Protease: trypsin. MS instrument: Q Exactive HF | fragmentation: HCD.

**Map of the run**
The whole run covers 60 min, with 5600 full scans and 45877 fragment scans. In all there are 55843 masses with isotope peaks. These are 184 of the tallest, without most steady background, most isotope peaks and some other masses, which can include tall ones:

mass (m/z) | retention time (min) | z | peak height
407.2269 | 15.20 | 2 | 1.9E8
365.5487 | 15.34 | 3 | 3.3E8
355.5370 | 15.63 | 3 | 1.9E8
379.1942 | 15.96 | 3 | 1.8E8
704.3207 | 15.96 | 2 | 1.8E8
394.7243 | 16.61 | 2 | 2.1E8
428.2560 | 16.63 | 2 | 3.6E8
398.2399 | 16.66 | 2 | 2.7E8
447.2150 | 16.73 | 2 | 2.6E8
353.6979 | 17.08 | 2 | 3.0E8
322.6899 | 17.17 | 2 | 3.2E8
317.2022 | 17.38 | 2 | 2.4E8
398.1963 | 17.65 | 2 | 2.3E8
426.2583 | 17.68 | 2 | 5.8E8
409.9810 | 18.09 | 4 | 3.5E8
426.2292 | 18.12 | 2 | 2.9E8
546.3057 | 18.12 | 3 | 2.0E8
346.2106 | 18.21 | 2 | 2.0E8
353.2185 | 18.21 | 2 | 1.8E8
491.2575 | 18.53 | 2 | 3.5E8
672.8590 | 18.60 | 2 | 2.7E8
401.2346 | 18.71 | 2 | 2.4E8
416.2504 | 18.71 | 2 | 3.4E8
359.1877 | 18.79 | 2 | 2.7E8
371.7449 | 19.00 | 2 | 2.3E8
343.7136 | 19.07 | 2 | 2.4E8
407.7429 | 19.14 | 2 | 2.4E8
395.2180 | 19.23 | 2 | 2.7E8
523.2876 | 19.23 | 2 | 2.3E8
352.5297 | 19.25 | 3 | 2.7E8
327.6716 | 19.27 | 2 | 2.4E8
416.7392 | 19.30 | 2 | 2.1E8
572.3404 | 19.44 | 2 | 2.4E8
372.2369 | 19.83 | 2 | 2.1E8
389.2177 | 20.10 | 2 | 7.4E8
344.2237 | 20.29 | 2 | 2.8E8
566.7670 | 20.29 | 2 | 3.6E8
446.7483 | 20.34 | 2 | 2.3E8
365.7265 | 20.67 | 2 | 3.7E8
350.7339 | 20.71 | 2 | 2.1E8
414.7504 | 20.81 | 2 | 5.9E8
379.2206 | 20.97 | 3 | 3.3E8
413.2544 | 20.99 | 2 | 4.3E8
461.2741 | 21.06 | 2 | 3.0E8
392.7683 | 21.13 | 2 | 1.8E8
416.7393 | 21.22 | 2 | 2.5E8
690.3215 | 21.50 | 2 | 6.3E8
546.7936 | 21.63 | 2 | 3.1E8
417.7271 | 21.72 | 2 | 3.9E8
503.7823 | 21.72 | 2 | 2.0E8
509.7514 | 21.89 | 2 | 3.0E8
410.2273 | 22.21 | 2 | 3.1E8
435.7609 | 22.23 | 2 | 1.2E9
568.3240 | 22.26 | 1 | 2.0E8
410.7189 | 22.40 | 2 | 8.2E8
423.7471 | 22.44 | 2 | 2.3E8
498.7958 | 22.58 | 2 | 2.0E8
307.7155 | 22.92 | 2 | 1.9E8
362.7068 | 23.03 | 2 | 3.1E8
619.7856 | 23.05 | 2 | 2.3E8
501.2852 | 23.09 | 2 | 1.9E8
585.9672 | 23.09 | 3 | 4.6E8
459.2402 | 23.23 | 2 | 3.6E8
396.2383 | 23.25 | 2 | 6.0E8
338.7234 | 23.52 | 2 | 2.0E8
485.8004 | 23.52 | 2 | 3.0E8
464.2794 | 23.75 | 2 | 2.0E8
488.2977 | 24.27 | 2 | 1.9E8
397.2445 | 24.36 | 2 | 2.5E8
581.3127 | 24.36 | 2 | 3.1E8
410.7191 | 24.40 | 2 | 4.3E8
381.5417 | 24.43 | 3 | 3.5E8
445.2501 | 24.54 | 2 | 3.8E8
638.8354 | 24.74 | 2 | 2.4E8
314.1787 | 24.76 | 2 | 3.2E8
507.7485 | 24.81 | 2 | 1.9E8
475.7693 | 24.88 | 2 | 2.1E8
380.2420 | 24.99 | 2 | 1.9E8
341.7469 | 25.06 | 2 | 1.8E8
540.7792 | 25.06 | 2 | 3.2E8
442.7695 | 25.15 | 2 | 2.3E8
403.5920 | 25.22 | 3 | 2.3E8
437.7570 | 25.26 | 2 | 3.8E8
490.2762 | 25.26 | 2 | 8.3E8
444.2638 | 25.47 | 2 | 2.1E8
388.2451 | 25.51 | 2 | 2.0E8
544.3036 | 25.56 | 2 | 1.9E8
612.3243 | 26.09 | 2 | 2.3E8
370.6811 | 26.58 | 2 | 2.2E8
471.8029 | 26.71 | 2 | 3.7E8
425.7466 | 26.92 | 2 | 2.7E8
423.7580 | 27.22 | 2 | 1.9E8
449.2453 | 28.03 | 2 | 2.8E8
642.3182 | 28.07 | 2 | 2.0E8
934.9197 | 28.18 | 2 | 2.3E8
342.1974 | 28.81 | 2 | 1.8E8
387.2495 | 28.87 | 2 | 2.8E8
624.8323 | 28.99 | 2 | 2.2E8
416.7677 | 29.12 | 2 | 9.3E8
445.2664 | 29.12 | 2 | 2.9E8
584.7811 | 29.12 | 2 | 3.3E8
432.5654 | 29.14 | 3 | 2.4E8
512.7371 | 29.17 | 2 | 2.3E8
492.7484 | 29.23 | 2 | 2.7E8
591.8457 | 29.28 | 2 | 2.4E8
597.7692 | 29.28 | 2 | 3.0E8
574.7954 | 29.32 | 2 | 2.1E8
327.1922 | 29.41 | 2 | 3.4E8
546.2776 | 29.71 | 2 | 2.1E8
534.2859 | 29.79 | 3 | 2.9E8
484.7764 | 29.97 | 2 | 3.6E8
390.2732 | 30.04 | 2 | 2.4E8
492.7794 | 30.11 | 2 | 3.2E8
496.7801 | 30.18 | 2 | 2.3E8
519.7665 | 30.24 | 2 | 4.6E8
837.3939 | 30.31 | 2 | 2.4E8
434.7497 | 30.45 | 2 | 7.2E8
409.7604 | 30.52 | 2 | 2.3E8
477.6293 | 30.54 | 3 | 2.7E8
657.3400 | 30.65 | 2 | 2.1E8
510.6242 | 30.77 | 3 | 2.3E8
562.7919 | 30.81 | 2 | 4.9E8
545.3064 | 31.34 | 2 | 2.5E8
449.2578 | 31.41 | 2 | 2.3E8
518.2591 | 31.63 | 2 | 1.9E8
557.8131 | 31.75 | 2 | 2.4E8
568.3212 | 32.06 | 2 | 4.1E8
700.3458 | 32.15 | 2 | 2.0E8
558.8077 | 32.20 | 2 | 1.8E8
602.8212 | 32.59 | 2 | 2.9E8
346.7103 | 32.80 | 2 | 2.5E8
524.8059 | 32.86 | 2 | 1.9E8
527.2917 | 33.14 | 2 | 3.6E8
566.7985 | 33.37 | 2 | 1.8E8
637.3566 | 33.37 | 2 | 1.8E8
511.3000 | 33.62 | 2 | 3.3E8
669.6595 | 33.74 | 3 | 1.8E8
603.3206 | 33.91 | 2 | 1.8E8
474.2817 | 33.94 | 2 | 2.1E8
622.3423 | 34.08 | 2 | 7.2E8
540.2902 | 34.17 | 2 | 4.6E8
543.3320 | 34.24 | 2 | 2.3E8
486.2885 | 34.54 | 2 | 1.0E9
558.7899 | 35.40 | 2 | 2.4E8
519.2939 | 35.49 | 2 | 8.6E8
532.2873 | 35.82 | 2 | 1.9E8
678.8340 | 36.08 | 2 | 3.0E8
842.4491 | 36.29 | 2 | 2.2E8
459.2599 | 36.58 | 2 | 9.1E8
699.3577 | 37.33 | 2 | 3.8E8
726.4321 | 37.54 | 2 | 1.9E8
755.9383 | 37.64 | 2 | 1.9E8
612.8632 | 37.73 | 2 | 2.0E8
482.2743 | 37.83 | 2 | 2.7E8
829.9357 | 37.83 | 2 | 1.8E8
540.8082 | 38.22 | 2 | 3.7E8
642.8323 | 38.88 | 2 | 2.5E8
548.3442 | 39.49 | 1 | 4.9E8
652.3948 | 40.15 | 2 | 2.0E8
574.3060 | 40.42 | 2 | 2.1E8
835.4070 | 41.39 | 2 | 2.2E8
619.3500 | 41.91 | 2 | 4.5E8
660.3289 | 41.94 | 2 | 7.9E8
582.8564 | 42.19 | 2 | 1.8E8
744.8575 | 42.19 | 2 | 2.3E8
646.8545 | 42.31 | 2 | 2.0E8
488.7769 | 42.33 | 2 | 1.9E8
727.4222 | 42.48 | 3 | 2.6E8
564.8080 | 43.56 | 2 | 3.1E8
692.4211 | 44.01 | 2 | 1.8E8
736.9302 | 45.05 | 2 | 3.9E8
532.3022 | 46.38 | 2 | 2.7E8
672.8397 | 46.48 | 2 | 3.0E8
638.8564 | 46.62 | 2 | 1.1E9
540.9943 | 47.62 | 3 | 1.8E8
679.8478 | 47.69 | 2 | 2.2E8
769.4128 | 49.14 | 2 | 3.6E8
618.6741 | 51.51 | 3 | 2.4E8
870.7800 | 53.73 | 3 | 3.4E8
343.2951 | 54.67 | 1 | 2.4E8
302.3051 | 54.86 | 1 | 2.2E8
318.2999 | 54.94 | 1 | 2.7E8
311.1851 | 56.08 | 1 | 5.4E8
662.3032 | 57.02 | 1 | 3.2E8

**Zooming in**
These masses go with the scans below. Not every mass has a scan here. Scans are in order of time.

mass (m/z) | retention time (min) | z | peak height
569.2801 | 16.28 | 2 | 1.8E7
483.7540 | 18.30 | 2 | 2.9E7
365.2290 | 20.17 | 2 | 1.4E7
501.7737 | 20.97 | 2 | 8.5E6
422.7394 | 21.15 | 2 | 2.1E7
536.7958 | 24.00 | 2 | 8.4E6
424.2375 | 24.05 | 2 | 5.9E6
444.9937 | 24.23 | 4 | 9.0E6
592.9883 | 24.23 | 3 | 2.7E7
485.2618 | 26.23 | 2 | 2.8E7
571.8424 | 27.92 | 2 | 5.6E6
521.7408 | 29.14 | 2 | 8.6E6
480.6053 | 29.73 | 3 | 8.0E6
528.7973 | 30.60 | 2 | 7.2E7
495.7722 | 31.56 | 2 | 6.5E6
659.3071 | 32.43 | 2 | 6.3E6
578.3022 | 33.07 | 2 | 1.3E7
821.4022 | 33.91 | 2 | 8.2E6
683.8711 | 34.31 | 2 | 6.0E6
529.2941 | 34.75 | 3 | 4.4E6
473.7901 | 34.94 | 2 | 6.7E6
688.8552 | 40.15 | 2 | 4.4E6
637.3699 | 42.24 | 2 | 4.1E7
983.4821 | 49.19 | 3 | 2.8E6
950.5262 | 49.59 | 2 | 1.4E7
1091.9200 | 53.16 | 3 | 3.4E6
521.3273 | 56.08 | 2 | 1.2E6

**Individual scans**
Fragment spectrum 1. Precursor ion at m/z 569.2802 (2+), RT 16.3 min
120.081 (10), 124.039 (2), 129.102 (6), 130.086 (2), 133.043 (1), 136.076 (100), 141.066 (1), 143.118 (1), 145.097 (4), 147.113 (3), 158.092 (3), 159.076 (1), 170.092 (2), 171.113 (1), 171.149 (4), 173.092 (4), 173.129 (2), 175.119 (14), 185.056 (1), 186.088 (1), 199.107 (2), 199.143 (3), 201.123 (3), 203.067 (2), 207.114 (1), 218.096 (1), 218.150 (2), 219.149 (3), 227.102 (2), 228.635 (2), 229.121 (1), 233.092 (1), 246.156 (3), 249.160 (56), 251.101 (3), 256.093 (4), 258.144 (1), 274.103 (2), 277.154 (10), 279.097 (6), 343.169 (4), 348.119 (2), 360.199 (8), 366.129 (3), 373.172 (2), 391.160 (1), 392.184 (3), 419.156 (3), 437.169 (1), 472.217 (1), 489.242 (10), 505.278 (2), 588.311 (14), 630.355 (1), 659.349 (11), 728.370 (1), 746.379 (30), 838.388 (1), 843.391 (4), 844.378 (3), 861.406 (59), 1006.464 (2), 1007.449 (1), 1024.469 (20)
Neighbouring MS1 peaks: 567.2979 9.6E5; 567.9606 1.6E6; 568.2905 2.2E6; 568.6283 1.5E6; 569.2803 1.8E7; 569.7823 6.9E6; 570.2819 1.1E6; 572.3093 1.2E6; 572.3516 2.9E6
Likeliest peptide: IYDSAVENAR 99%
Peak labels:
m/z 136.076: imm(Y)
m/z 141.066: internal SA-H2O
m/z 143.118: internal AV-CO
m/z 158.092: y1-NH3
m/z 159.076: internal SA
m/z 171.113: internal AV
m/z 175.119: y1
m/z 185.056: internal DS-H2O
m/z 186.088: internal NA
m/z 203.067: internal DS
m/z 246.156: y2
m/z 249.160: a2
m/z 251.101: internal YD-CO
m/z 256.093: internal DSA-H2O
m/z 258.144: internal SAV
m/z 274.103: internal DSA
m/z 277.154: b2
m/z 279.097: internal YD
m/z 343.169: y3-NH3
m/z 348.119: internal YDS-H2O
m/z 360.199: y3
m/z 366.129: internal YDS
m/z 373.172: internal DSAV
m/z 392.184: b3
m/z 437.169: internal YDSA
m/z 472.217: y4-NH3
m/z 489.242: y4
m/z 588.311: y5
m/z 659.349: y6
m/z 728.370: y7-H2O
m/z 746.379: y7
m/z 843.391: y8-H2O
m/z 844.378: y8-NH3
m/z 861.406: y8
m/z 1006.464: y9-H2O
m/z 1007.449: y9-NH3
m/z 1024.469: y9

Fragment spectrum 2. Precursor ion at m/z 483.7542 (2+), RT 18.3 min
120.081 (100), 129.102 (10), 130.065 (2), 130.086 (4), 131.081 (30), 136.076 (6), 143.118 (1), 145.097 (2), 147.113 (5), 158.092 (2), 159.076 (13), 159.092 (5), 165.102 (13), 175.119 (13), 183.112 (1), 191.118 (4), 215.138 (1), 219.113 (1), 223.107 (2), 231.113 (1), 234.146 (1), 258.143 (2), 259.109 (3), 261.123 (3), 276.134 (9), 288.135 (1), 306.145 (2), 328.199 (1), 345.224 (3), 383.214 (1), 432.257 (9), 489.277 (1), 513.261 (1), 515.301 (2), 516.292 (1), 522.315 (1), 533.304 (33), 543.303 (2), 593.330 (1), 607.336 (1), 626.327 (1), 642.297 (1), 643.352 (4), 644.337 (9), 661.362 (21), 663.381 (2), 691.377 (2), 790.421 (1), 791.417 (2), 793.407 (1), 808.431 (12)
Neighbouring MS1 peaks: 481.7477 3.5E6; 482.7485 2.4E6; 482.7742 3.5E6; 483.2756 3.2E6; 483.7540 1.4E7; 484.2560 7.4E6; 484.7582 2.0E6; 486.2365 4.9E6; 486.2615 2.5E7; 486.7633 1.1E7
Likeliest peptide: SAFQTSGIR 99%
Peak labels:
m/z 120.081: imm(F)
m/z 131.081: a2
m/z 158.092: y1-NH3
m/z 159.076: b2
m/z 175.119: y1
m/z 191.118: internal AF-CO
m/z 219.113: internal AF
m/z 258.143: internal SGI
m/z 276.134: internal FQ
m/z 288.135: b3-H2O
m/z 306.145: b3
m/z 328.199: y3-NH3
m/z 345.224: y3
m/z 432.257: y4
m/z 533.304: y5
m/z 643.352: y6-H2O
m/z 644.337: y6-NH3
m/z 661.362: y6
m/z 790.421: y7-H2O
m/z 808.431: y7

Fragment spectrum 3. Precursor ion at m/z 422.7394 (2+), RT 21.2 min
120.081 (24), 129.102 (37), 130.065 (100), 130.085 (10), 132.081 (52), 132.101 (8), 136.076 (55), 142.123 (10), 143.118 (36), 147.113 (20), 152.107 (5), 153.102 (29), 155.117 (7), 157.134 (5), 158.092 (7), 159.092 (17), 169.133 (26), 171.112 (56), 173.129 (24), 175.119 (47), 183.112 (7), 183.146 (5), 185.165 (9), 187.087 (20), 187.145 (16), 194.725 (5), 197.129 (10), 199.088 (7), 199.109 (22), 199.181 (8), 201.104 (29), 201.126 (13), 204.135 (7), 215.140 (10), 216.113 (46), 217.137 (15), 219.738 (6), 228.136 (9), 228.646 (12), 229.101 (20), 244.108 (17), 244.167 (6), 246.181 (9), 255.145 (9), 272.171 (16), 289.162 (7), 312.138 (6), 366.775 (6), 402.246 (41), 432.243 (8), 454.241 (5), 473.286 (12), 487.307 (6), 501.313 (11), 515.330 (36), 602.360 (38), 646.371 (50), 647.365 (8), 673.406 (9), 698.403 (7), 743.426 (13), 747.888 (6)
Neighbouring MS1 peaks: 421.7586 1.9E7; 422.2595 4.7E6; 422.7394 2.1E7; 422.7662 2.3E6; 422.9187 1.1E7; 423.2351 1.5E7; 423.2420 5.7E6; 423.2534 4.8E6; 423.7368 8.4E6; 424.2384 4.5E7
Likeliest peptide: TPMILNR 99%
Peak labels:
m/z 158.092: y1-NH3
m/z 171.112: a2
m/z 175.119: y1
m/z 199.109: b2
m/z 289.162: y2
m/z 312.138: b3-H2O
m/z 402.246: y3
m/z 515.330: y4
m/z 646.371: y5
m/z 743.426: y6

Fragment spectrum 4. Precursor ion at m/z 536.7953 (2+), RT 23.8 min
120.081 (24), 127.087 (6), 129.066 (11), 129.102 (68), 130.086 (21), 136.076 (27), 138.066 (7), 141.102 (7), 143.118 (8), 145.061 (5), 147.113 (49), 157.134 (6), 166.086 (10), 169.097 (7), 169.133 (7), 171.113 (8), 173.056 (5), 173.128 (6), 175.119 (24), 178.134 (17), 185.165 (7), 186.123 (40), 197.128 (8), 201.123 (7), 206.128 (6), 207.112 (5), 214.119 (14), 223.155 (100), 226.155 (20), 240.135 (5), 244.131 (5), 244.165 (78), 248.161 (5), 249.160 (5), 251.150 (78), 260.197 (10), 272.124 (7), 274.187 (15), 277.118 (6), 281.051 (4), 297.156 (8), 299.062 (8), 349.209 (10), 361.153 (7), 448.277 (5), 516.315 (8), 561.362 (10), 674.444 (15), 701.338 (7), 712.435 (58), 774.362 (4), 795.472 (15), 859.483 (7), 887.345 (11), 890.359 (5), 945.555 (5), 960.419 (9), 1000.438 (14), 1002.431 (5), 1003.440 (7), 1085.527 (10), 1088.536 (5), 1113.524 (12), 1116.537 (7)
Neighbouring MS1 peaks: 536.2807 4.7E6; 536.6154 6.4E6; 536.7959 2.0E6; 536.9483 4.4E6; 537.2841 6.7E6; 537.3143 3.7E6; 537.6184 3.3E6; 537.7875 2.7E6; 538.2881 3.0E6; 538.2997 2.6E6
Likeliest peptide: NVM(+15.99)PVLEVR 99%
Peak labels:
m/z 175.119: y1
m/z 186.123: a2
m/z 214.119: b2
m/z 274.187: y2
m/z 297.156: b3-CH4SO
m/z 361.153: b3
m/z 516.315: y4
m/z 712.435: y6
m/z 795.472: y7-CH4SO

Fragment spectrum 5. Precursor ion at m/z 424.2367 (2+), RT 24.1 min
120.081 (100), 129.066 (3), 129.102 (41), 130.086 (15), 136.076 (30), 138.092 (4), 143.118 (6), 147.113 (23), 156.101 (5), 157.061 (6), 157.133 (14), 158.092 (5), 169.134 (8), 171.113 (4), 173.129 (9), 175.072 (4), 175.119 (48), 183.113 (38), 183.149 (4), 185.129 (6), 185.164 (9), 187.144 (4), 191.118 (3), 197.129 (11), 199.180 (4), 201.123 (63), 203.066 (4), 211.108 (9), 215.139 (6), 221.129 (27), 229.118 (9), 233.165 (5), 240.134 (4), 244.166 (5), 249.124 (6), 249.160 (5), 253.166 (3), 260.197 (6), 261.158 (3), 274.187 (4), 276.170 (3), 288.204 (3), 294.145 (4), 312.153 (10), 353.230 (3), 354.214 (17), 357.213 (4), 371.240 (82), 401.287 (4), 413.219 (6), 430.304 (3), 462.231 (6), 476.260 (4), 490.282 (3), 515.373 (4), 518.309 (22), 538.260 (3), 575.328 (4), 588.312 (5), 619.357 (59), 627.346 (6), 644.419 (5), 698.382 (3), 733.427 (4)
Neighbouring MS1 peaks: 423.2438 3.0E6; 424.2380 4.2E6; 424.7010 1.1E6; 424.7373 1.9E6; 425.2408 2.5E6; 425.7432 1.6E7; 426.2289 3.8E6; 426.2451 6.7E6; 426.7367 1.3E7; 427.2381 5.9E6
Likeliest peptide: EVTFPVR 98%
Peak labels:
m/z 120.081: imm(F)
m/z 158.092: y1-NH3
m/z 169.134: internal PV-CO
m/z 175.119: y1
m/z 197.129: internal PV
m/z 201.123: a2
m/z 211.108: b2-H2O
m/z 221.129: internal TF-CO
m/z 229.118: b2
m/z 249.124: internal TF
m/z 274.187: y2
m/z 312.153: b3-H2O
m/z 353.230: y3-H2O
m/z 354.214: y3-NH3
m/z 371.240: y3
m/z 518.309: y4
m/z 619.357: y5

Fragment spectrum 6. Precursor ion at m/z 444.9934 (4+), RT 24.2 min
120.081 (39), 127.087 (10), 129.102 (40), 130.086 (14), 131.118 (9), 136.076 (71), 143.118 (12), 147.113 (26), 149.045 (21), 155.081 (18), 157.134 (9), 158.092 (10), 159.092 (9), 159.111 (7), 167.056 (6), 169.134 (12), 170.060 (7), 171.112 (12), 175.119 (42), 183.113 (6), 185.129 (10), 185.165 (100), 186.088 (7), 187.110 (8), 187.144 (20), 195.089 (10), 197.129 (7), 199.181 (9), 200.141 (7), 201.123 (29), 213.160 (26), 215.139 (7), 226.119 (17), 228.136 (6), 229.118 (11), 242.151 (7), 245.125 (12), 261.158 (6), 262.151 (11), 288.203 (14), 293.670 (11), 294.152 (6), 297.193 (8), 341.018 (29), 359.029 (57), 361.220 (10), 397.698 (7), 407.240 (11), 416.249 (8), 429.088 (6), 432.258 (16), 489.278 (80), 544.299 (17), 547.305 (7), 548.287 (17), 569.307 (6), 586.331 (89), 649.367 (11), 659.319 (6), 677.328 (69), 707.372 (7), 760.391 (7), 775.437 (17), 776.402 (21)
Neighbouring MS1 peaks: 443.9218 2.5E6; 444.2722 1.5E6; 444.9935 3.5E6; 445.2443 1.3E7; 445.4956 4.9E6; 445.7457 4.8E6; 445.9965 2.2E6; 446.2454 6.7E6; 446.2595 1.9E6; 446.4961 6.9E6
Likeliest peptide: HGVIHYSVANIPGAVSR 99%
Peak labels:
m/z 136.076: imm(Y)
m/z 158.092: y1-NH3
m/z 175.119: y1
m/z 195.089: b2
m/z 226.119: internal PGA
m/z 228.136: internal GAV
m/z 245.125: y2-NH3
m/z 262.151: y2
m/z 293.670: y6^2
m/z 294.152: b3
m/z 361.220: y3
m/z 397.698: b7^2
m/z 407.240: b4
m/z 432.258: y4
m/z 489.278: y5
m/z 544.299: b5
m/z 547.305: y16^3
m/z 569.307: y6-NH3
m/z 586.331: y6
m/z 707.372: b6

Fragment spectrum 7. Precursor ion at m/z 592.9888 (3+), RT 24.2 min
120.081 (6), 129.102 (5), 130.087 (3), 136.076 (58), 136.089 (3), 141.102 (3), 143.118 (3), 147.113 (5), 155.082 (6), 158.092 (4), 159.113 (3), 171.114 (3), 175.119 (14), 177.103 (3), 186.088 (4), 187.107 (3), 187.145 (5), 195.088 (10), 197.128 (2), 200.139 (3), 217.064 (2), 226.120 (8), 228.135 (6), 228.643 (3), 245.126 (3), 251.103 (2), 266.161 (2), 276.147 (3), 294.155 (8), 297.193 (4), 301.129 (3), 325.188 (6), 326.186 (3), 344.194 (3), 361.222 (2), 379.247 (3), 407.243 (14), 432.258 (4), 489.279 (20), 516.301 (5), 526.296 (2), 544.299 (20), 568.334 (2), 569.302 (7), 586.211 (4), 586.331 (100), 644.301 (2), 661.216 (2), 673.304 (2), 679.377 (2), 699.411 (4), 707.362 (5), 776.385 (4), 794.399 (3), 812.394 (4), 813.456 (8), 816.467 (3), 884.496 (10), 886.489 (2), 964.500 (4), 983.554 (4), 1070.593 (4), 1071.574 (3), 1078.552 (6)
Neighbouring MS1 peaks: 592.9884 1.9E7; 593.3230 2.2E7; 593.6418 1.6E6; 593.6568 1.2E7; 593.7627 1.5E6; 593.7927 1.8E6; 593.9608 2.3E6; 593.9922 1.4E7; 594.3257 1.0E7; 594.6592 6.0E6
Same neutral mass as scan 6, in a different charge state and at about the same time. Shared peaks include scan 6's b4, b5, b6, y1, y3, y4, y5 and y6.
Likeliest peptide: HGVIHYSVANIPGAVSR 99%
Peak labels:
m/z 136.076: imm(Y)
m/z 143.118: internal VA-CO
m/z 155.082: internal PG
m/z 158.092: y1-NH3
m/z 159.113: internal SV-CO
m/z 171.114: internal VA
m/z 175.119: y1
m/z 186.088: internal AN
m/z 187.107: internal SV
m/z 195.088: b2
m/z 200.139: internal NI-CO
m/z 226.120: internal PGA
m/z 228.135: internal NI
m/z 245.126: y2-NH3
m/z 251.103: internal YS
m/z 266.161: a3
m/z 276.147: b3-H2O
m/z 294.155: b3
m/z 301.129: internal HY
m/z 325.188: internal NIP
m/z 344.194: y3-NH3
m/z 361.222: y3
m/z 379.247: a4
m/z 407.243: b4
m/z 432.258: y4
m/z 489.279: y5
m/z 516.301: a5
m/z 526.296: b5-H2O
m/z 544.299: b5
m/z 569.302: y6-NH3
m/z 586.331: y6
m/z 699.411: y7
m/z 707.362: b6
m/z 776.385: b7-H2O
m/z 794.399: b7
m/z 813.456: y8
m/z 884.496: y9
m/z 964.500: b9
m/z 983.554: y10
m/z 1070.593: y11
m/z 1078.552: b10

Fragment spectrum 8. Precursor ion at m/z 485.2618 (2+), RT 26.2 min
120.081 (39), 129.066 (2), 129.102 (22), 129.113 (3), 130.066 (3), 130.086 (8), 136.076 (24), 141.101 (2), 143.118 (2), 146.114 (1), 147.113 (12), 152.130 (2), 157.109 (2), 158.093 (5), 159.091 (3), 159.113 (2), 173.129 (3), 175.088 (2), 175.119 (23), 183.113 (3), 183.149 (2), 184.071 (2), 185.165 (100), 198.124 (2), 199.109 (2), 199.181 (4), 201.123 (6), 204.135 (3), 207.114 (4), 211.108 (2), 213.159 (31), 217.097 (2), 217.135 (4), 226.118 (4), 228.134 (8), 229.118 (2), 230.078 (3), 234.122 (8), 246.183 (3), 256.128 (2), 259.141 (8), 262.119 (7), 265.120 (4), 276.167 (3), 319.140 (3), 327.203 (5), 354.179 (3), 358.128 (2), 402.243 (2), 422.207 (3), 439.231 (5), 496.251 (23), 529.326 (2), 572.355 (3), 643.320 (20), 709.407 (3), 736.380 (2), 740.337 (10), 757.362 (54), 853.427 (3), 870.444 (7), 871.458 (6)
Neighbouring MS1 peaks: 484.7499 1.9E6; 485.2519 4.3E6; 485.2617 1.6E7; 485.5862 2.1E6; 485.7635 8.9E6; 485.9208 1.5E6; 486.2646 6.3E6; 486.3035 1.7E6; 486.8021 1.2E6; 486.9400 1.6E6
Likeliest peptide: VINTGFYR 55%
Peak labels:
m/z 120.081: imm(F)
m/z 129.113: imm(R)
m/z 136.076: imm(Y)
m/z 157.109: y1-H2O
m/z 158.093: y1-NH3
m/z 175.119: y1
m/z 185.165: a2
m/z 213.159: b2
m/z 228.134: internal IN
m/z 327.203: b3
m/z 643.320: y5
m/z 740.337: y6-NH3
m/z 757.362: y6
m/z 853.427: y7-NH3
m/z 870.444: y7

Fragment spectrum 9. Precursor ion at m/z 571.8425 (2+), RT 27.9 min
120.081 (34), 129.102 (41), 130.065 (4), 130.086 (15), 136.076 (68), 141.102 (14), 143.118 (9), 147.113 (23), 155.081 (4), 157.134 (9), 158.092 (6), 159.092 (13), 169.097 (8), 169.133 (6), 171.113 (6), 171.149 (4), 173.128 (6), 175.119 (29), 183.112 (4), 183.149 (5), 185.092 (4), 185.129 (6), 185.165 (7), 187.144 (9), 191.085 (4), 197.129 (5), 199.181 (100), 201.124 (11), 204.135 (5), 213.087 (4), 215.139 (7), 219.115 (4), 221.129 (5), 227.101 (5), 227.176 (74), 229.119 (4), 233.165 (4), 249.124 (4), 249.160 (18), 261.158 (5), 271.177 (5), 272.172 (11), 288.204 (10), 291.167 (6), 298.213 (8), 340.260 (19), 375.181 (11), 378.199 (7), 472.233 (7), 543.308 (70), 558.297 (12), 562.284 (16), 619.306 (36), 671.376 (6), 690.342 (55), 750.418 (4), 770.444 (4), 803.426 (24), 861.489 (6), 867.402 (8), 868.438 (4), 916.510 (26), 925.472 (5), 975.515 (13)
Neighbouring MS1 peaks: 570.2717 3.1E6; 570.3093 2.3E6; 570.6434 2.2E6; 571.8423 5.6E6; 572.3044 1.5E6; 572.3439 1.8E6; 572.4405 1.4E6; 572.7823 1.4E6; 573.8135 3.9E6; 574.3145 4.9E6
Likeliest peptide: LILIAGPSSSGK 99%
Peak labels:
m/z 129.102: y1-H2O
m/z 130.086: y1-NH3
m/z 147.113: y1
m/z 155.081: internal GP
m/z 157.134: internal IA-CO
m/z 185.092: internal PS
m/z 185.129: internal IA
m/z 199.181: a2
m/z 204.135: y2
m/z 227.176: b2
m/z 291.167: y3
m/z 298.213: internal LIA
m/z 340.260: b3
m/z 378.199: y4
m/z 562.284: y6
m/z 619.306: y7
m/z 690.342: y8
m/z 803.426: y9
m/z 916.510: y10

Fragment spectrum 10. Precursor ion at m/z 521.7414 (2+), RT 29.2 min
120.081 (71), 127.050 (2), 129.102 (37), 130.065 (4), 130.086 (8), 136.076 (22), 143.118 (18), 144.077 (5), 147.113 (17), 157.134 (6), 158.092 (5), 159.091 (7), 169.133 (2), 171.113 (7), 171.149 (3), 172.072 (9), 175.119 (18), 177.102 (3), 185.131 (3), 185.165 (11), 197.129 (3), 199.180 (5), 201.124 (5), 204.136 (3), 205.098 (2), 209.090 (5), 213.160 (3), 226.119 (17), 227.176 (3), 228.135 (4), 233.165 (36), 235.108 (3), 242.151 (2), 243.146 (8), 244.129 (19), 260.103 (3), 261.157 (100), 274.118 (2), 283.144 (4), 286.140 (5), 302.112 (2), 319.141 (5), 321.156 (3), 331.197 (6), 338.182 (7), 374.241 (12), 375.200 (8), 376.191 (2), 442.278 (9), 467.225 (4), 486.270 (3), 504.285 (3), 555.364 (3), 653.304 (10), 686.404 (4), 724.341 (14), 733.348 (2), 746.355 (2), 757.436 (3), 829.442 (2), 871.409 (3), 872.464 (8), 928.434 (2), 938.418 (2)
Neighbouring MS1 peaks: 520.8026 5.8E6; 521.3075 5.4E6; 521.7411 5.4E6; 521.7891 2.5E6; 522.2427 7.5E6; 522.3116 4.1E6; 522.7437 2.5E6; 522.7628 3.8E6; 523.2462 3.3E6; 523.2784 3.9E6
Likeliest peptide: NGFAWEYR 99%
Peak labels:
m/z 120.081: imm(F)
m/z 136.076: imm(Y)
m/z 144.077: a2
m/z 158.092: y1-NH3
m/z 159.091: imm(W)
m/z 172.072: b2
m/z 175.119: y1
m/z 302.112: b3-NH3
m/z 319.141: b3
m/z 321.156: y2-NH3
m/z 338.182: y2
m/z 467.225: y3
m/z 653.304: y4
m/z 724.341: y5
m/z 871.409: y6
m/z 928.434: y7
Probably mixed in: AVDAMIPIGR, 2+, precursor 521.79. Ions: b2 171.113, b3 286.140, y4 442.278, y5 555.364, y6 686.404, y7 757.436, y8 872.464

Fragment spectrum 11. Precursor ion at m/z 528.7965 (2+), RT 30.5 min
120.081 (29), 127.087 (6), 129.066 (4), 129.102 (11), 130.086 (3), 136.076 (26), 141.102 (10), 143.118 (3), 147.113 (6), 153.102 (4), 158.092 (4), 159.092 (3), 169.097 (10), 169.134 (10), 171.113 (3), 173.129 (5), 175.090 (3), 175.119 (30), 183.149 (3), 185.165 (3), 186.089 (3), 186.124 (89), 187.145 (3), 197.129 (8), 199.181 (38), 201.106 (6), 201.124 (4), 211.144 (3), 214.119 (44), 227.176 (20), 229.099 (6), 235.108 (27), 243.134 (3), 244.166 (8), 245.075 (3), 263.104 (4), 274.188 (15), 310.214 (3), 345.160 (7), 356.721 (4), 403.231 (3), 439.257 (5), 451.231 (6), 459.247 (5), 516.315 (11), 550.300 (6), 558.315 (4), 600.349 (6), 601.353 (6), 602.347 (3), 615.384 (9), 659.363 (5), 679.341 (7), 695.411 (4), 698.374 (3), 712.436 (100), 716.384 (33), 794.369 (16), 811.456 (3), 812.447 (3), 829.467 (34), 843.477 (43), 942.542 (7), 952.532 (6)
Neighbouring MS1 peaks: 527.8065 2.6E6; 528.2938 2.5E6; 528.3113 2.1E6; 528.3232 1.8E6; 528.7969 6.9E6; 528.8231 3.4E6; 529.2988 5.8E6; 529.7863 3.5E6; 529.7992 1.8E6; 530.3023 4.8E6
Compared with scan 4, this peptide measures about 16.00 Da lighter. Recurring here: that scan's b2, y1, y2, y4 and y6. Shifted by that mass: scan 4's b3 to 345.160.
Likeliest peptide: NVMPVLEVR 99%
Peak labels:
m/z 158.092: y1-NH3
m/z 169.134: internal PV-CO
m/z 175.119: y1
m/z 186.124: a2
m/z 197.129: internal PV
m/z 201.106: internal MP-CO
m/z 214.119: b2
m/z 229.099: internal MP
m/z 243.134: internal LE
m/z 274.188: y2
m/z 310.214: internal PVL
m/z 345.160: b3
m/z 356.721: y6^2
m/z 403.231: y3
m/z 439.257: internal PVLE
m/z 516.315: y4
m/z 615.384: y5
m/z 695.411: y6-NH3
m/z 712.436: y6
m/z 843.477: y7
m/z 942.542: y8

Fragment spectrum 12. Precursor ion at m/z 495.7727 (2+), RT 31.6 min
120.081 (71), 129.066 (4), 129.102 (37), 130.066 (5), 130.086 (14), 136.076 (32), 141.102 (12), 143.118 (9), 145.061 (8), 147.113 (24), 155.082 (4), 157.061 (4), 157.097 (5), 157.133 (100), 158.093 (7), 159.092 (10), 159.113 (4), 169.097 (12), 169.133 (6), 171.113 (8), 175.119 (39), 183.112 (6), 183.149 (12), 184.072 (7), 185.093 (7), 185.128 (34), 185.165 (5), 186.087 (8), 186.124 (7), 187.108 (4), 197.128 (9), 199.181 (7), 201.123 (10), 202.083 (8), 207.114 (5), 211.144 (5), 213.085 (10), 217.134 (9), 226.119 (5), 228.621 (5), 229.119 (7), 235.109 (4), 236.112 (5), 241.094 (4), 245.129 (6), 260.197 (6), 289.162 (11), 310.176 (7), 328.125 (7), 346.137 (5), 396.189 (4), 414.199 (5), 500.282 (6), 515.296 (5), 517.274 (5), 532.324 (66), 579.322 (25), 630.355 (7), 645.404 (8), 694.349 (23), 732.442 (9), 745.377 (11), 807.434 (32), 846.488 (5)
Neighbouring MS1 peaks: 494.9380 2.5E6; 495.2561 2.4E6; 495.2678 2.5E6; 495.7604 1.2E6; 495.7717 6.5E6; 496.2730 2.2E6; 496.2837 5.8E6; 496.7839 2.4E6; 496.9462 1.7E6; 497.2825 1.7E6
Likeliest peptide: GSNSLPFLR 99%
Peak labels:
m/z 120.081: imm(F)
m/z 145.061: b2
m/z 158.093: y1-NH3
m/z 175.119: y1
m/z 241.094: b3-H2O
m/z 328.125: b4-H2O
m/z 346.137: b4
m/z 515.296: y4-NH3
m/z 532.324: y4
m/z 645.404: y5
m/z 732.442: y6
m/z 846.488: y7

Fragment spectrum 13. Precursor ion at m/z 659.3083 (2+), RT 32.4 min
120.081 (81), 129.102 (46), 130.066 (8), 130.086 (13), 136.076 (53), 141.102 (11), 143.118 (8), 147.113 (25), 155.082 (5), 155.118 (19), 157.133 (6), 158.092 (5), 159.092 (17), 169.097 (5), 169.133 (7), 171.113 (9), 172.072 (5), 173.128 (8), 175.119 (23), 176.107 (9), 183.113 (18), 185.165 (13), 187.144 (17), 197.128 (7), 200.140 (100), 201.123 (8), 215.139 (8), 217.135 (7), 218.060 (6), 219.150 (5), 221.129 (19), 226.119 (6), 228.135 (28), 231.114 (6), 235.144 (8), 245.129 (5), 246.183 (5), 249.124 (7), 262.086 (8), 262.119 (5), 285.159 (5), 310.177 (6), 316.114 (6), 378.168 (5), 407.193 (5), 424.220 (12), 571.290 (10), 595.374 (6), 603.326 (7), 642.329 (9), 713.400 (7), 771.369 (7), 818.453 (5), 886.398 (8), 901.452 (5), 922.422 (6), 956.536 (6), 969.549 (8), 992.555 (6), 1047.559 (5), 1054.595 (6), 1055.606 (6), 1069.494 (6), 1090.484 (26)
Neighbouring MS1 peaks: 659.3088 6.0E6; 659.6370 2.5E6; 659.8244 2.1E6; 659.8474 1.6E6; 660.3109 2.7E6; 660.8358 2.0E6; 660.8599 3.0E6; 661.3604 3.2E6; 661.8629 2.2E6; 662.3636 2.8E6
Likeliest peptide: NIGFDEAFNYK 99%
Peak labels:
m/z 120.081: imm(F)
m/z 129.102: y1-H2O
m/z 130.086: y1-NH3
m/z 136.076: imm(Y)
m/z 143.118: internal IG-CO
m/z 147.113: y1
m/z 171.113: internal IG
m/z 200.140: a2
m/z 228.135: b2
m/z 262.119: internal FN
m/z 285.159: b3
m/z 310.177: y2
m/z 316.114: internal DEA
m/z 407.193: y3-NH3
m/z 424.220: y3
m/z 571.290: y4
m/z 642.329: y5
m/z 771.369: y6
m/z 886.398: y7
m/z 1090.484: y9

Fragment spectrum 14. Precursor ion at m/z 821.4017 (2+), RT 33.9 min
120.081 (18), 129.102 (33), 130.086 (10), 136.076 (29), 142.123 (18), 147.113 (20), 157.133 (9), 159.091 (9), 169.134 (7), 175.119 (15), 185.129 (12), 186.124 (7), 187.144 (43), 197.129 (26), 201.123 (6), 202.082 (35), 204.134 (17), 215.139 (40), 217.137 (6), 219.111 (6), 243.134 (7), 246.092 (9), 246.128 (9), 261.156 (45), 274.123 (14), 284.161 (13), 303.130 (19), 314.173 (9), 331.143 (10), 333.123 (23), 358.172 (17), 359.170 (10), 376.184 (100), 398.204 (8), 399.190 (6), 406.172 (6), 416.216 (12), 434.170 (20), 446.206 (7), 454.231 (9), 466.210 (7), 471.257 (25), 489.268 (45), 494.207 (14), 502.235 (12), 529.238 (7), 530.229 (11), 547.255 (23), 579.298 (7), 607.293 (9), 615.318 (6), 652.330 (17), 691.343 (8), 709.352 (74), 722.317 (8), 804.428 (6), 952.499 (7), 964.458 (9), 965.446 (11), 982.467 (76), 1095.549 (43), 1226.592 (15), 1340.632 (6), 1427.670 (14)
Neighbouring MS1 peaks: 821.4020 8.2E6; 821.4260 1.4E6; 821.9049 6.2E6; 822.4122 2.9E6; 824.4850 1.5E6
Likeliest peptide: ITSNMIC(+57.02)IGYLN(+0.98)GGK 99%
Peak labels:
m/z 129.102: y1-H2O
m/z 130.086: y1-NH3
m/z 136.076: imm(Y)
m/z 147.113: y1
m/z 186.124: y2-H2O
m/z 187.144: a2
m/z 197.129: b2-H2O
m/z 202.082: internal SN
m/z 204.134: y2
m/z 215.139: b2
m/z 246.092: internal NM
m/z 246.128: internal IC(+57.02)-CO
m/z 261.156: y3
m/z 274.123: internal IC(+57.02)
m/z 284.161: b3-H2O
m/z 303.130: internal TSN
m/z 331.143: internal C(+57.02)IG
m/z 333.123: internal SNM
m/z 358.172: y4-H2O
m/z 376.184: y4
m/z 398.204: b4-H2O
m/z 399.190: b4-NH3
m/z 416.216: b4
m/z 434.170: internal TSNM
m/z 446.206: internal SNMI
m/z 489.268: y5
m/z 494.207: internal C(+57.02)IGY
m/z 530.229: b5-NH3
m/z 547.255: b5
m/z 652.330: y6
m/z 709.352: y7
m/z 965.446: y9-NH3
m/z 982.467: y9
m/z 1095.549: y10
m/z 1226.592: y11
m/z 1340.632: y12
m/z 1427.670: y13

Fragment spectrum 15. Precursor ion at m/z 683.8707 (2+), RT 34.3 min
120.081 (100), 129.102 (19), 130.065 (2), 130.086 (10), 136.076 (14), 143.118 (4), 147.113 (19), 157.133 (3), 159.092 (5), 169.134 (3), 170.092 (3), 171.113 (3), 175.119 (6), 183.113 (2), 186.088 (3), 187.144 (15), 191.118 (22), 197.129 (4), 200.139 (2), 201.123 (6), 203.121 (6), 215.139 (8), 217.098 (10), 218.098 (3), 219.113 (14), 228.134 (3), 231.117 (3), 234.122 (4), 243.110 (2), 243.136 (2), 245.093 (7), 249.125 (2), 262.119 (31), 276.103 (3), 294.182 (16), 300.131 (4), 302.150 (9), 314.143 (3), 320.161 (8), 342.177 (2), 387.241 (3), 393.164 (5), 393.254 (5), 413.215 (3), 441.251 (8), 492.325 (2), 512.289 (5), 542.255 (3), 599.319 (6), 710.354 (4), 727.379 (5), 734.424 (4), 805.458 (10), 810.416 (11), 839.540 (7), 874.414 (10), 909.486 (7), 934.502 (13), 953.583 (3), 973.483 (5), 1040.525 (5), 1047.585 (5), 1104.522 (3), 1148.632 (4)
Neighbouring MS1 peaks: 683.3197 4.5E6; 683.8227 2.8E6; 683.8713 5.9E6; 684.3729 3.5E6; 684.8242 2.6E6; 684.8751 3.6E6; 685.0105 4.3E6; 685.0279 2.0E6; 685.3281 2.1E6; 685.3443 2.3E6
Likeliest peptide: AFTLEANQVVFK 99%
Peak labels:
m/z 120.081: imm(F)
m/z 129.102: y1-H2O
m/z 130.086: y1-NH3
m/z 147.113: y1
m/z 186.088: internal AN
m/z 187.144: internal TL-CO
m/z 191.118: a2
m/z 197.129: internal TL-H2O
m/z 200.139: internal QV-CO
m/z 215.139: internal TL
m/z 219.113: b2
m/z 228.134: internal QV
m/z 243.110: internal NQ
m/z 243.136: internal LE
m/z 249.125: internal FT
m/z 294.182: y2
m/z 302.150: b3-H2O
m/z 320.161: b3
m/z 342.177: internal NQV
m/z 393.254: y3
m/z 413.215: internal ANQV
m/z 734.424: y6
m/z 805.458: y7
m/z 934.502: y8
m/z 1047.585: y9
m/z 1148.632: y10
Probably mixed in: FNMVM(+15.99)QSAFFK, 2+, precursor 683.32. Ions: b2 262.119, y3 441.251, y4 512.289, y5 599.319, y6 727.379, y7 874.414, y8 973.483, y9 1104.522

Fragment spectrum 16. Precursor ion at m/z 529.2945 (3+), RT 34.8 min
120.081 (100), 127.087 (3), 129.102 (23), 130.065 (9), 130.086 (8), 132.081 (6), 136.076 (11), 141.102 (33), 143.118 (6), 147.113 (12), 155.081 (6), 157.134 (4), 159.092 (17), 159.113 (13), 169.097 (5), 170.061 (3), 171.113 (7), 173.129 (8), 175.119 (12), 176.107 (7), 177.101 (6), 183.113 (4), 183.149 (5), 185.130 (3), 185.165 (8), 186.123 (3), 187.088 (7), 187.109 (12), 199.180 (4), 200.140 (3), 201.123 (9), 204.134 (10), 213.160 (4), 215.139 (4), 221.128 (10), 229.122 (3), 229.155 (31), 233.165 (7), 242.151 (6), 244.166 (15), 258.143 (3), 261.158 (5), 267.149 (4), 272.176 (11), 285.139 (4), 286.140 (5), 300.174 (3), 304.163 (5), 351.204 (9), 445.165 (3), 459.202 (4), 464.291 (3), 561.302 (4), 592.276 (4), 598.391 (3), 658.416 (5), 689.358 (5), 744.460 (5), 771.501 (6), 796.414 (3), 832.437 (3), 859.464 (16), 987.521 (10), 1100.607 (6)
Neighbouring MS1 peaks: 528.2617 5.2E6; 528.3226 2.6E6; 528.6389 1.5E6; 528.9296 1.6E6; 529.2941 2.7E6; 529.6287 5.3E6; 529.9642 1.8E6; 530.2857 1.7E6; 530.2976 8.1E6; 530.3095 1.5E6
Likeliest peptide: LWSVLQGLQKEER 98%
Peak labels:
m/z 159.092: imm(W)
m/z 175.119: y1
m/z 272.176: a2
m/z 300.174: b2
m/z 304.163: y2
m/z 561.302: y4
m/z 689.358: y5
m/z 859.464: y7
m/z 987.521: y8
m/z 1100.607: y9

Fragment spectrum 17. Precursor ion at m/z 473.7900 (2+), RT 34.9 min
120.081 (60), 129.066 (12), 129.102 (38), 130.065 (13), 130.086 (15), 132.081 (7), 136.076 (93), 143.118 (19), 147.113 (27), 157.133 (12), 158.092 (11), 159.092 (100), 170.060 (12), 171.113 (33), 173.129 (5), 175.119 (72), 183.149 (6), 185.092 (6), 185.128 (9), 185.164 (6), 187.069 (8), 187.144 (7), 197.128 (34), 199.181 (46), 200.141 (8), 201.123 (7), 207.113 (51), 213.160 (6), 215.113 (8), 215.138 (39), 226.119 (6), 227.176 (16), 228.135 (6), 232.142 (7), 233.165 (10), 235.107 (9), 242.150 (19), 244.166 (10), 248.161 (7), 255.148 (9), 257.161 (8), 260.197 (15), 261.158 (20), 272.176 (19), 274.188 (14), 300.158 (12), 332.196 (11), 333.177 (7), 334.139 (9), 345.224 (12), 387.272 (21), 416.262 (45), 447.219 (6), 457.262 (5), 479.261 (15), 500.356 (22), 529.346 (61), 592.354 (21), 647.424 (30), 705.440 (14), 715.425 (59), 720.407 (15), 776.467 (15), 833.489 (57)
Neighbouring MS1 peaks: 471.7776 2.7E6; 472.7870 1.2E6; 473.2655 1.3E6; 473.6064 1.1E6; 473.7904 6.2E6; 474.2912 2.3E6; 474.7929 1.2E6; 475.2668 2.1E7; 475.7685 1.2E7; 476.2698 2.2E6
Likeliest peptide: LGEFLIVR 99%
Peak labels:
m/z 120.081: imm(F)
m/z 143.118: a2
m/z 158.092: y1-NH3
m/z 171.113: b2
m/z 175.119: y1
m/z 257.161: y2-NH3
m/z 274.188: y2
m/z 300.158: b3
m/z 334.139: internal GEF
m/z 387.272: y3
m/z 500.356: y4
m/z 647.424: y5
m/z 776.467: y6
m/z 833.489: y7

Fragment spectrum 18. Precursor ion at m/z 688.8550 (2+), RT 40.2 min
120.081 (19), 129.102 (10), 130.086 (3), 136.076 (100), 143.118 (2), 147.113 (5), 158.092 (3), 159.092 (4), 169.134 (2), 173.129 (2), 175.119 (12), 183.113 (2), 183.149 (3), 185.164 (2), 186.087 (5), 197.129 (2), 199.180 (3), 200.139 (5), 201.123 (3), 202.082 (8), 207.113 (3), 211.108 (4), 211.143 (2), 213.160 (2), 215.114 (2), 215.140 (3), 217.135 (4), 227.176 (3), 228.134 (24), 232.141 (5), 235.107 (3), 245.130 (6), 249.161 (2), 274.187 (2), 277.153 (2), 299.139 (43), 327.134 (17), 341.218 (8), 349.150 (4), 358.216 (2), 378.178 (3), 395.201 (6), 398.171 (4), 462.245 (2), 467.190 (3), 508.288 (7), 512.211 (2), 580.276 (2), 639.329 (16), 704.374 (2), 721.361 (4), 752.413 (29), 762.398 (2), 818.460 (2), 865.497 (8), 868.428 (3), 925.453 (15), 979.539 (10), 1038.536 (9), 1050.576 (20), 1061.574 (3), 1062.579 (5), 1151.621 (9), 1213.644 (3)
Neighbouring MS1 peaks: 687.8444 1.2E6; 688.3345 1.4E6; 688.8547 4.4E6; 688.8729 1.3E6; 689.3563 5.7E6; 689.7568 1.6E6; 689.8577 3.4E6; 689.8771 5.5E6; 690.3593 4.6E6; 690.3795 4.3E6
Likeliest peptide: YYANILMLYGR 99%
Peak labels:
m/z 136.076: imm(Y)
m/z 158.092: y1-NH3
m/z 175.119: y1
m/z 186.087: internal AN
m/z 199.180: internal IL-CO
m/z 200.139: internal NI-CO
m/z 207.113: internal YA-CO
m/z 215.114: y2-NH3
m/z 217.135: internal LM-CO
m/z 227.176: internal IL
m/z 228.134: internal NI
m/z 232.141: y2
m/z 235.107: internal YA
m/z 245.130: internal LM
m/z 249.161: internal LY-CO
m/z 277.153: internal LY
m/z 299.139: a2
m/z 327.134: b2
m/z 341.218: internal NIL
m/z 349.150: internal YAN
m/z 358.216: internal ILM
m/z 378.178: y3-NH3
m/z 395.201: y3
m/z 398.171: b3
m/z 508.288: y4
m/z 512.211: b4
m/z 639.329: y5
m/z 721.361: b6-NH3
m/z 752.413: y6
m/z 865.497: y7
m/z 979.539: y8
m/z 1050.576: y9
m/z 1213.644: y10

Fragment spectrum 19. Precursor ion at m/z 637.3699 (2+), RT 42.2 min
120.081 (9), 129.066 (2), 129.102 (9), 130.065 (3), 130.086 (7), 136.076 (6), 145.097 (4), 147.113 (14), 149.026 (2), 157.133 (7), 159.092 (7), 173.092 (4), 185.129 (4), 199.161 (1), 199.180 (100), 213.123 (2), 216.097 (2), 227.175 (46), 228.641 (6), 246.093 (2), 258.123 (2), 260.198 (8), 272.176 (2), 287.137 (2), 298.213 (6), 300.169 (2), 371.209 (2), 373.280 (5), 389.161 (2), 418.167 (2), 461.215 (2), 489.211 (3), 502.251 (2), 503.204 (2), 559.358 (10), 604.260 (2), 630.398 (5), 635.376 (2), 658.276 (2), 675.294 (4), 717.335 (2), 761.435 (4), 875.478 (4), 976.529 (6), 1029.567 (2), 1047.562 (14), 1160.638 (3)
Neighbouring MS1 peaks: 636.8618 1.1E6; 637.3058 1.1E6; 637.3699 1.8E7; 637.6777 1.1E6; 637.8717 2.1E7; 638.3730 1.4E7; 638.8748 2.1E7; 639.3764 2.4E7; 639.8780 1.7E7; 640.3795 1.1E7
Likeliest peptide: ILATNMAWLLK 99%
Peak labels:
m/z 129.102: y1-H2O
m/z 130.086: y1-NH3
m/z 145.097: internal AT-CO
m/z 147.113: y1
m/z 157.133: internal LA-CO
m/z 159.092: imm(W)
m/z 173.092: internal AT
m/z 185.129: internal LA
m/z 199.180: a2
m/z 216.097: internal TN
m/z 227.175: b2
m/z 246.093: internal NM
m/z 258.123: internal AW
m/z 260.198: y2
m/z 272.176: internal WL-CO
m/z 287.137: internal ATN
m/z 298.213: b3
m/z 300.169: internal WL
m/z 371.209: internal AWL
m/z 373.280: y3
m/z 389.161: internal MAW
m/z 502.251: internal MAWL
m/z 503.204: internal NMAW
m/z 559.358: y4
m/z 630.398: y5
m/z 761.435: y6
m/z 875.478: y7
m/z 976.529: y8
m/z 1029.567: y9-H2O
m/z 1047.562: y9
m/z 1160.638: y10

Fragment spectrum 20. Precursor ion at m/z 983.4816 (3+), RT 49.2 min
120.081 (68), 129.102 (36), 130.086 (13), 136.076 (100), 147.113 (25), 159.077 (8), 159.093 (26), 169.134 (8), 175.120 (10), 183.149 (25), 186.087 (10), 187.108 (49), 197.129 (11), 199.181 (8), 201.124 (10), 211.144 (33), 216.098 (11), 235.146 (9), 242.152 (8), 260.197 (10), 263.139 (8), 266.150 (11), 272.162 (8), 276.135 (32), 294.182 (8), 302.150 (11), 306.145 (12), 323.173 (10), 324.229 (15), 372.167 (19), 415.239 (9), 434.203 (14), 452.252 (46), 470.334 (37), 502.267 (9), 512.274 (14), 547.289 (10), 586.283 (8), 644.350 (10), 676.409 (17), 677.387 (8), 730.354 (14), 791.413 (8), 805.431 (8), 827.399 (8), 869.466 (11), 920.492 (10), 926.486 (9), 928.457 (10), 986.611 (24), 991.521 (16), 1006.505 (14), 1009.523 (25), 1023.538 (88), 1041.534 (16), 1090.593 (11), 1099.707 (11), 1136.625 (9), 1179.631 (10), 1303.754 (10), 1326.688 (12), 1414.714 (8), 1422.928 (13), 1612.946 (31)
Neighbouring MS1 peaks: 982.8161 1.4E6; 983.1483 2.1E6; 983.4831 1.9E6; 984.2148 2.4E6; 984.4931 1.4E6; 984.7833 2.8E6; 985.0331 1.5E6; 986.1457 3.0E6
Likeliest peptide: WGQLYQM(+15.99)FSYVLDYLPGPHNNIFK as its M+2 isotope 90%
Peak labels:
m/z 120.081: imm(F)
m/z 129.102: y1-H2O
m/z 130.086: y1-NH3
m/z 136.076: imm(Y)
m/z 147.113: y1
m/z 159.093: imm(W)
m/z 294.182: y2
m/z 372.167: b3
m/z 512.274: y9^2
m/z 805.431: y14-NH3^2
m/z 869.466: y7
m/z 926.486: y8
m/z 1006.505: y9-NH3
m/z 1023.538: y9
m/z 1136.625: y10
m/z 1414.714: y12

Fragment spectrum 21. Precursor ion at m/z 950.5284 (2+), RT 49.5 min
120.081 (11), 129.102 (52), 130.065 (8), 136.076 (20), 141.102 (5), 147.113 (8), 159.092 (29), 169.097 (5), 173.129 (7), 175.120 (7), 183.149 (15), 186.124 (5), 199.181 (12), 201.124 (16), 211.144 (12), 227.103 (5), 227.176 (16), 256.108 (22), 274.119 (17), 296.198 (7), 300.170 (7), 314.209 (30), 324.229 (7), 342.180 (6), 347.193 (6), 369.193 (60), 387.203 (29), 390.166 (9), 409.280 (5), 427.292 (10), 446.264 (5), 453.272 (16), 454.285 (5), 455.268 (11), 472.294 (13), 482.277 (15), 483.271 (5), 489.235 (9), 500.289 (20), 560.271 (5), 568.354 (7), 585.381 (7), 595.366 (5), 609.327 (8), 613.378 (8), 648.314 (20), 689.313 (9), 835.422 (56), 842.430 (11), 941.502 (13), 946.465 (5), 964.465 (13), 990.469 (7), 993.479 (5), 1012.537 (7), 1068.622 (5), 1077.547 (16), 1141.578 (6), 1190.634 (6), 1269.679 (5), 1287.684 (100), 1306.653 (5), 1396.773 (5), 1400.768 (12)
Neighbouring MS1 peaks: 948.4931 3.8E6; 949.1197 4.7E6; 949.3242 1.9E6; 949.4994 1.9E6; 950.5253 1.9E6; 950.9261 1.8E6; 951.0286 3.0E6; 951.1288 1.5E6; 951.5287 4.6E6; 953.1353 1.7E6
Likeliest peptide: WSLLLPILEPEYVAEK 99%
Peak labels:
m/z 129.102: y1-H2O
m/z 136.076: imm(Y)
m/z 147.113: y1
m/z 159.092: imm(W)
m/z 173.129: internal SL-CO
m/z 183.149: internal LP-CO
m/z 199.181: internal LL-CO
m/z 201.124: internal SL
m/z 211.144: internal LP
m/z 227.103: internal EP
m/z 227.176: internal LL
m/z 256.108: b2-H2O
m/z 274.119: b2
m/z 296.198: internal SLL-H2O
m/z 314.209: internal SLL
m/z 324.229: internal LLP
m/z 347.193: y3
m/z 369.193: b3-H2O
m/z 387.203: b3
m/z 390.166: internal PEY
m/z 427.292: internal SLLL
m/z 446.264: y4
m/z 453.272: internal PILE
m/z 472.294: a4
m/z 482.277: b4-H2O
m/z 489.235: internal PEYV
m/z 500.289: b4
m/z 560.271: internal PEYVA
m/z 585.381: a5
m/z 595.366: b5-H2O
m/z 609.327: y5
m/z 613.378: b5
m/z 689.313: internal PEYVAE
m/z 835.422: y7
m/z 964.465: y8
m/z 1077.547: y9
m/z 1190.634: y10
m/z 1269.679: y11-H2O
m/z 1287.684: y11
m/z 1400.768: y12

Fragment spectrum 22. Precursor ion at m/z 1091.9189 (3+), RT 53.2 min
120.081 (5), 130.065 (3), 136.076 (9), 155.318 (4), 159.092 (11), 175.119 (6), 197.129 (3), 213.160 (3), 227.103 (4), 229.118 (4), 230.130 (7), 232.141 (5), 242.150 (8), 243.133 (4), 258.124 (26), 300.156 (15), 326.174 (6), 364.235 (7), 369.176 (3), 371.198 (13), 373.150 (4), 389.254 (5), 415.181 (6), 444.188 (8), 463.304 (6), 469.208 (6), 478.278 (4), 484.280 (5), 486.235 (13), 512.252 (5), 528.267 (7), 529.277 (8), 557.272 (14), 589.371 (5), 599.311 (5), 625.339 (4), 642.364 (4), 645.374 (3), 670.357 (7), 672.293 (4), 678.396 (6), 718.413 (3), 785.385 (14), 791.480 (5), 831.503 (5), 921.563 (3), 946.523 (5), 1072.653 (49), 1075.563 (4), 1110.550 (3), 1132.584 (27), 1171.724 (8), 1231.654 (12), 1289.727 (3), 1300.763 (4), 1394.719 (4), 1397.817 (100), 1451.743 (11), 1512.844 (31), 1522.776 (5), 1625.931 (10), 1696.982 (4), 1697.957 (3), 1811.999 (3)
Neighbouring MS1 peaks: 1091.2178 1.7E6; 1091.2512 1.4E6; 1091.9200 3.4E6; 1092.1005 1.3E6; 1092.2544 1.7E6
Likeliest peptide: LLHVPFTIVDATVLTEAGYVGEDIESILTR as its M+2 isotope 50%; or LLHVPFTIVDATVLTEAGYVGEDIESLLTR as its M+2 isotope 50%
Peak labels (top candidate):
m/z 120.081: imm(F)
m/z 136.076: imm(Y)
m/z 175.119: y1
m/z 364.235: b3
m/z 389.254: y3
m/z 415.181: internal GEDI
m/z 463.304: b4
m/z 529.277: y9-H2O^2
m/z 589.371: y5
m/z 645.374: b12-H2O^2
m/z 718.413: y6
m/z 831.503: y7
m/z 921.563: b8
m/z 946.523: y8
m/z 1075.563: y9
m/z 1132.584: y10
m/z 1231.654: y11
m/z 1289.727: b12-H2O
m/z 1394.719: y12
m/z 1451.743: y13
m/z 1522.776: y14

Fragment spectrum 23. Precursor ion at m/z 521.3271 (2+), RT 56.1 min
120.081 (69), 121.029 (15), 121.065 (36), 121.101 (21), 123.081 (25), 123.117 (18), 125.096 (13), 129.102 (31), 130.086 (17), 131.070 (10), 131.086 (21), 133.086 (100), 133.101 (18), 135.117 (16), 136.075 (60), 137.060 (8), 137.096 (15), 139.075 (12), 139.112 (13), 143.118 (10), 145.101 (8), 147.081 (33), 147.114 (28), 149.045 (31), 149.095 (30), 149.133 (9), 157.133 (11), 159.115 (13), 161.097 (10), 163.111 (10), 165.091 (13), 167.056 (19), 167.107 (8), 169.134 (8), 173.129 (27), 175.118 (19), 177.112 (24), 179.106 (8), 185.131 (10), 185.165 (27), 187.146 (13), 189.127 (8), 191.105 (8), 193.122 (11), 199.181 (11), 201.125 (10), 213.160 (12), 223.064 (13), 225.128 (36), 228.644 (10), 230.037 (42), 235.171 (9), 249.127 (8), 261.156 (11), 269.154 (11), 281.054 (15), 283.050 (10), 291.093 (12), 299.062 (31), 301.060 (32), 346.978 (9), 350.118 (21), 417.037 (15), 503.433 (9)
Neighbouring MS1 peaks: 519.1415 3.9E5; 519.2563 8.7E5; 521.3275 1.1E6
Likeliest peptide: unidentified

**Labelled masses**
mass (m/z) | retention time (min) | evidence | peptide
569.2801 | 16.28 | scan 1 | IYDSAVENAR
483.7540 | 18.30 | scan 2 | SAFQTSGIR
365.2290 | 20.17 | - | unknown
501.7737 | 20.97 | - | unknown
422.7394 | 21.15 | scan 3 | TPMILNR
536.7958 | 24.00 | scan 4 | NVM(+15.99)PVLEVR
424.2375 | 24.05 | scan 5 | EVTFPVR
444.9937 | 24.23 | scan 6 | HGVIHYSVANIPGAVSR
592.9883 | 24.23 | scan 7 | HGVIHYSVANIPGAVSR
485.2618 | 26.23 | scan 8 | VINTGFYR (uncertain)
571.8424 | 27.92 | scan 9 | LILIAGPSSSGK
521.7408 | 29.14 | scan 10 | NGFAWEYR
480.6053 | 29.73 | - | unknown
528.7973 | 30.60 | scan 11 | NVMPVLEVR
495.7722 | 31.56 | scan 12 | GSNSLPFLR
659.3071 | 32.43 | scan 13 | NIGFDEAFNYK
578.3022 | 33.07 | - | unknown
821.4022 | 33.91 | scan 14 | ITSNMIC(+57.02)IGYLN(+0.98)GGK
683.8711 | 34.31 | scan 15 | AFTLEANQVVFK
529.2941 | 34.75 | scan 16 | LWSVLQGLQKEER
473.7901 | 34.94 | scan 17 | LGEFLIVR
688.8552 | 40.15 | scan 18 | YYANILMLYGR
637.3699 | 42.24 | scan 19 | ILATNMAWLLK
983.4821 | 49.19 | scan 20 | WGQLYQM(+15.99)FSYVLDYLPGPHNNIFK as its M+2 isotope
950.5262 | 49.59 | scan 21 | WSLLLPILEPEYVAEK
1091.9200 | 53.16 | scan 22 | LLHVPFTIVDATVLTEAGYVGEDIESILTR as its M+2 isotope (I or L uncertain)
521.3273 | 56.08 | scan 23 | unknown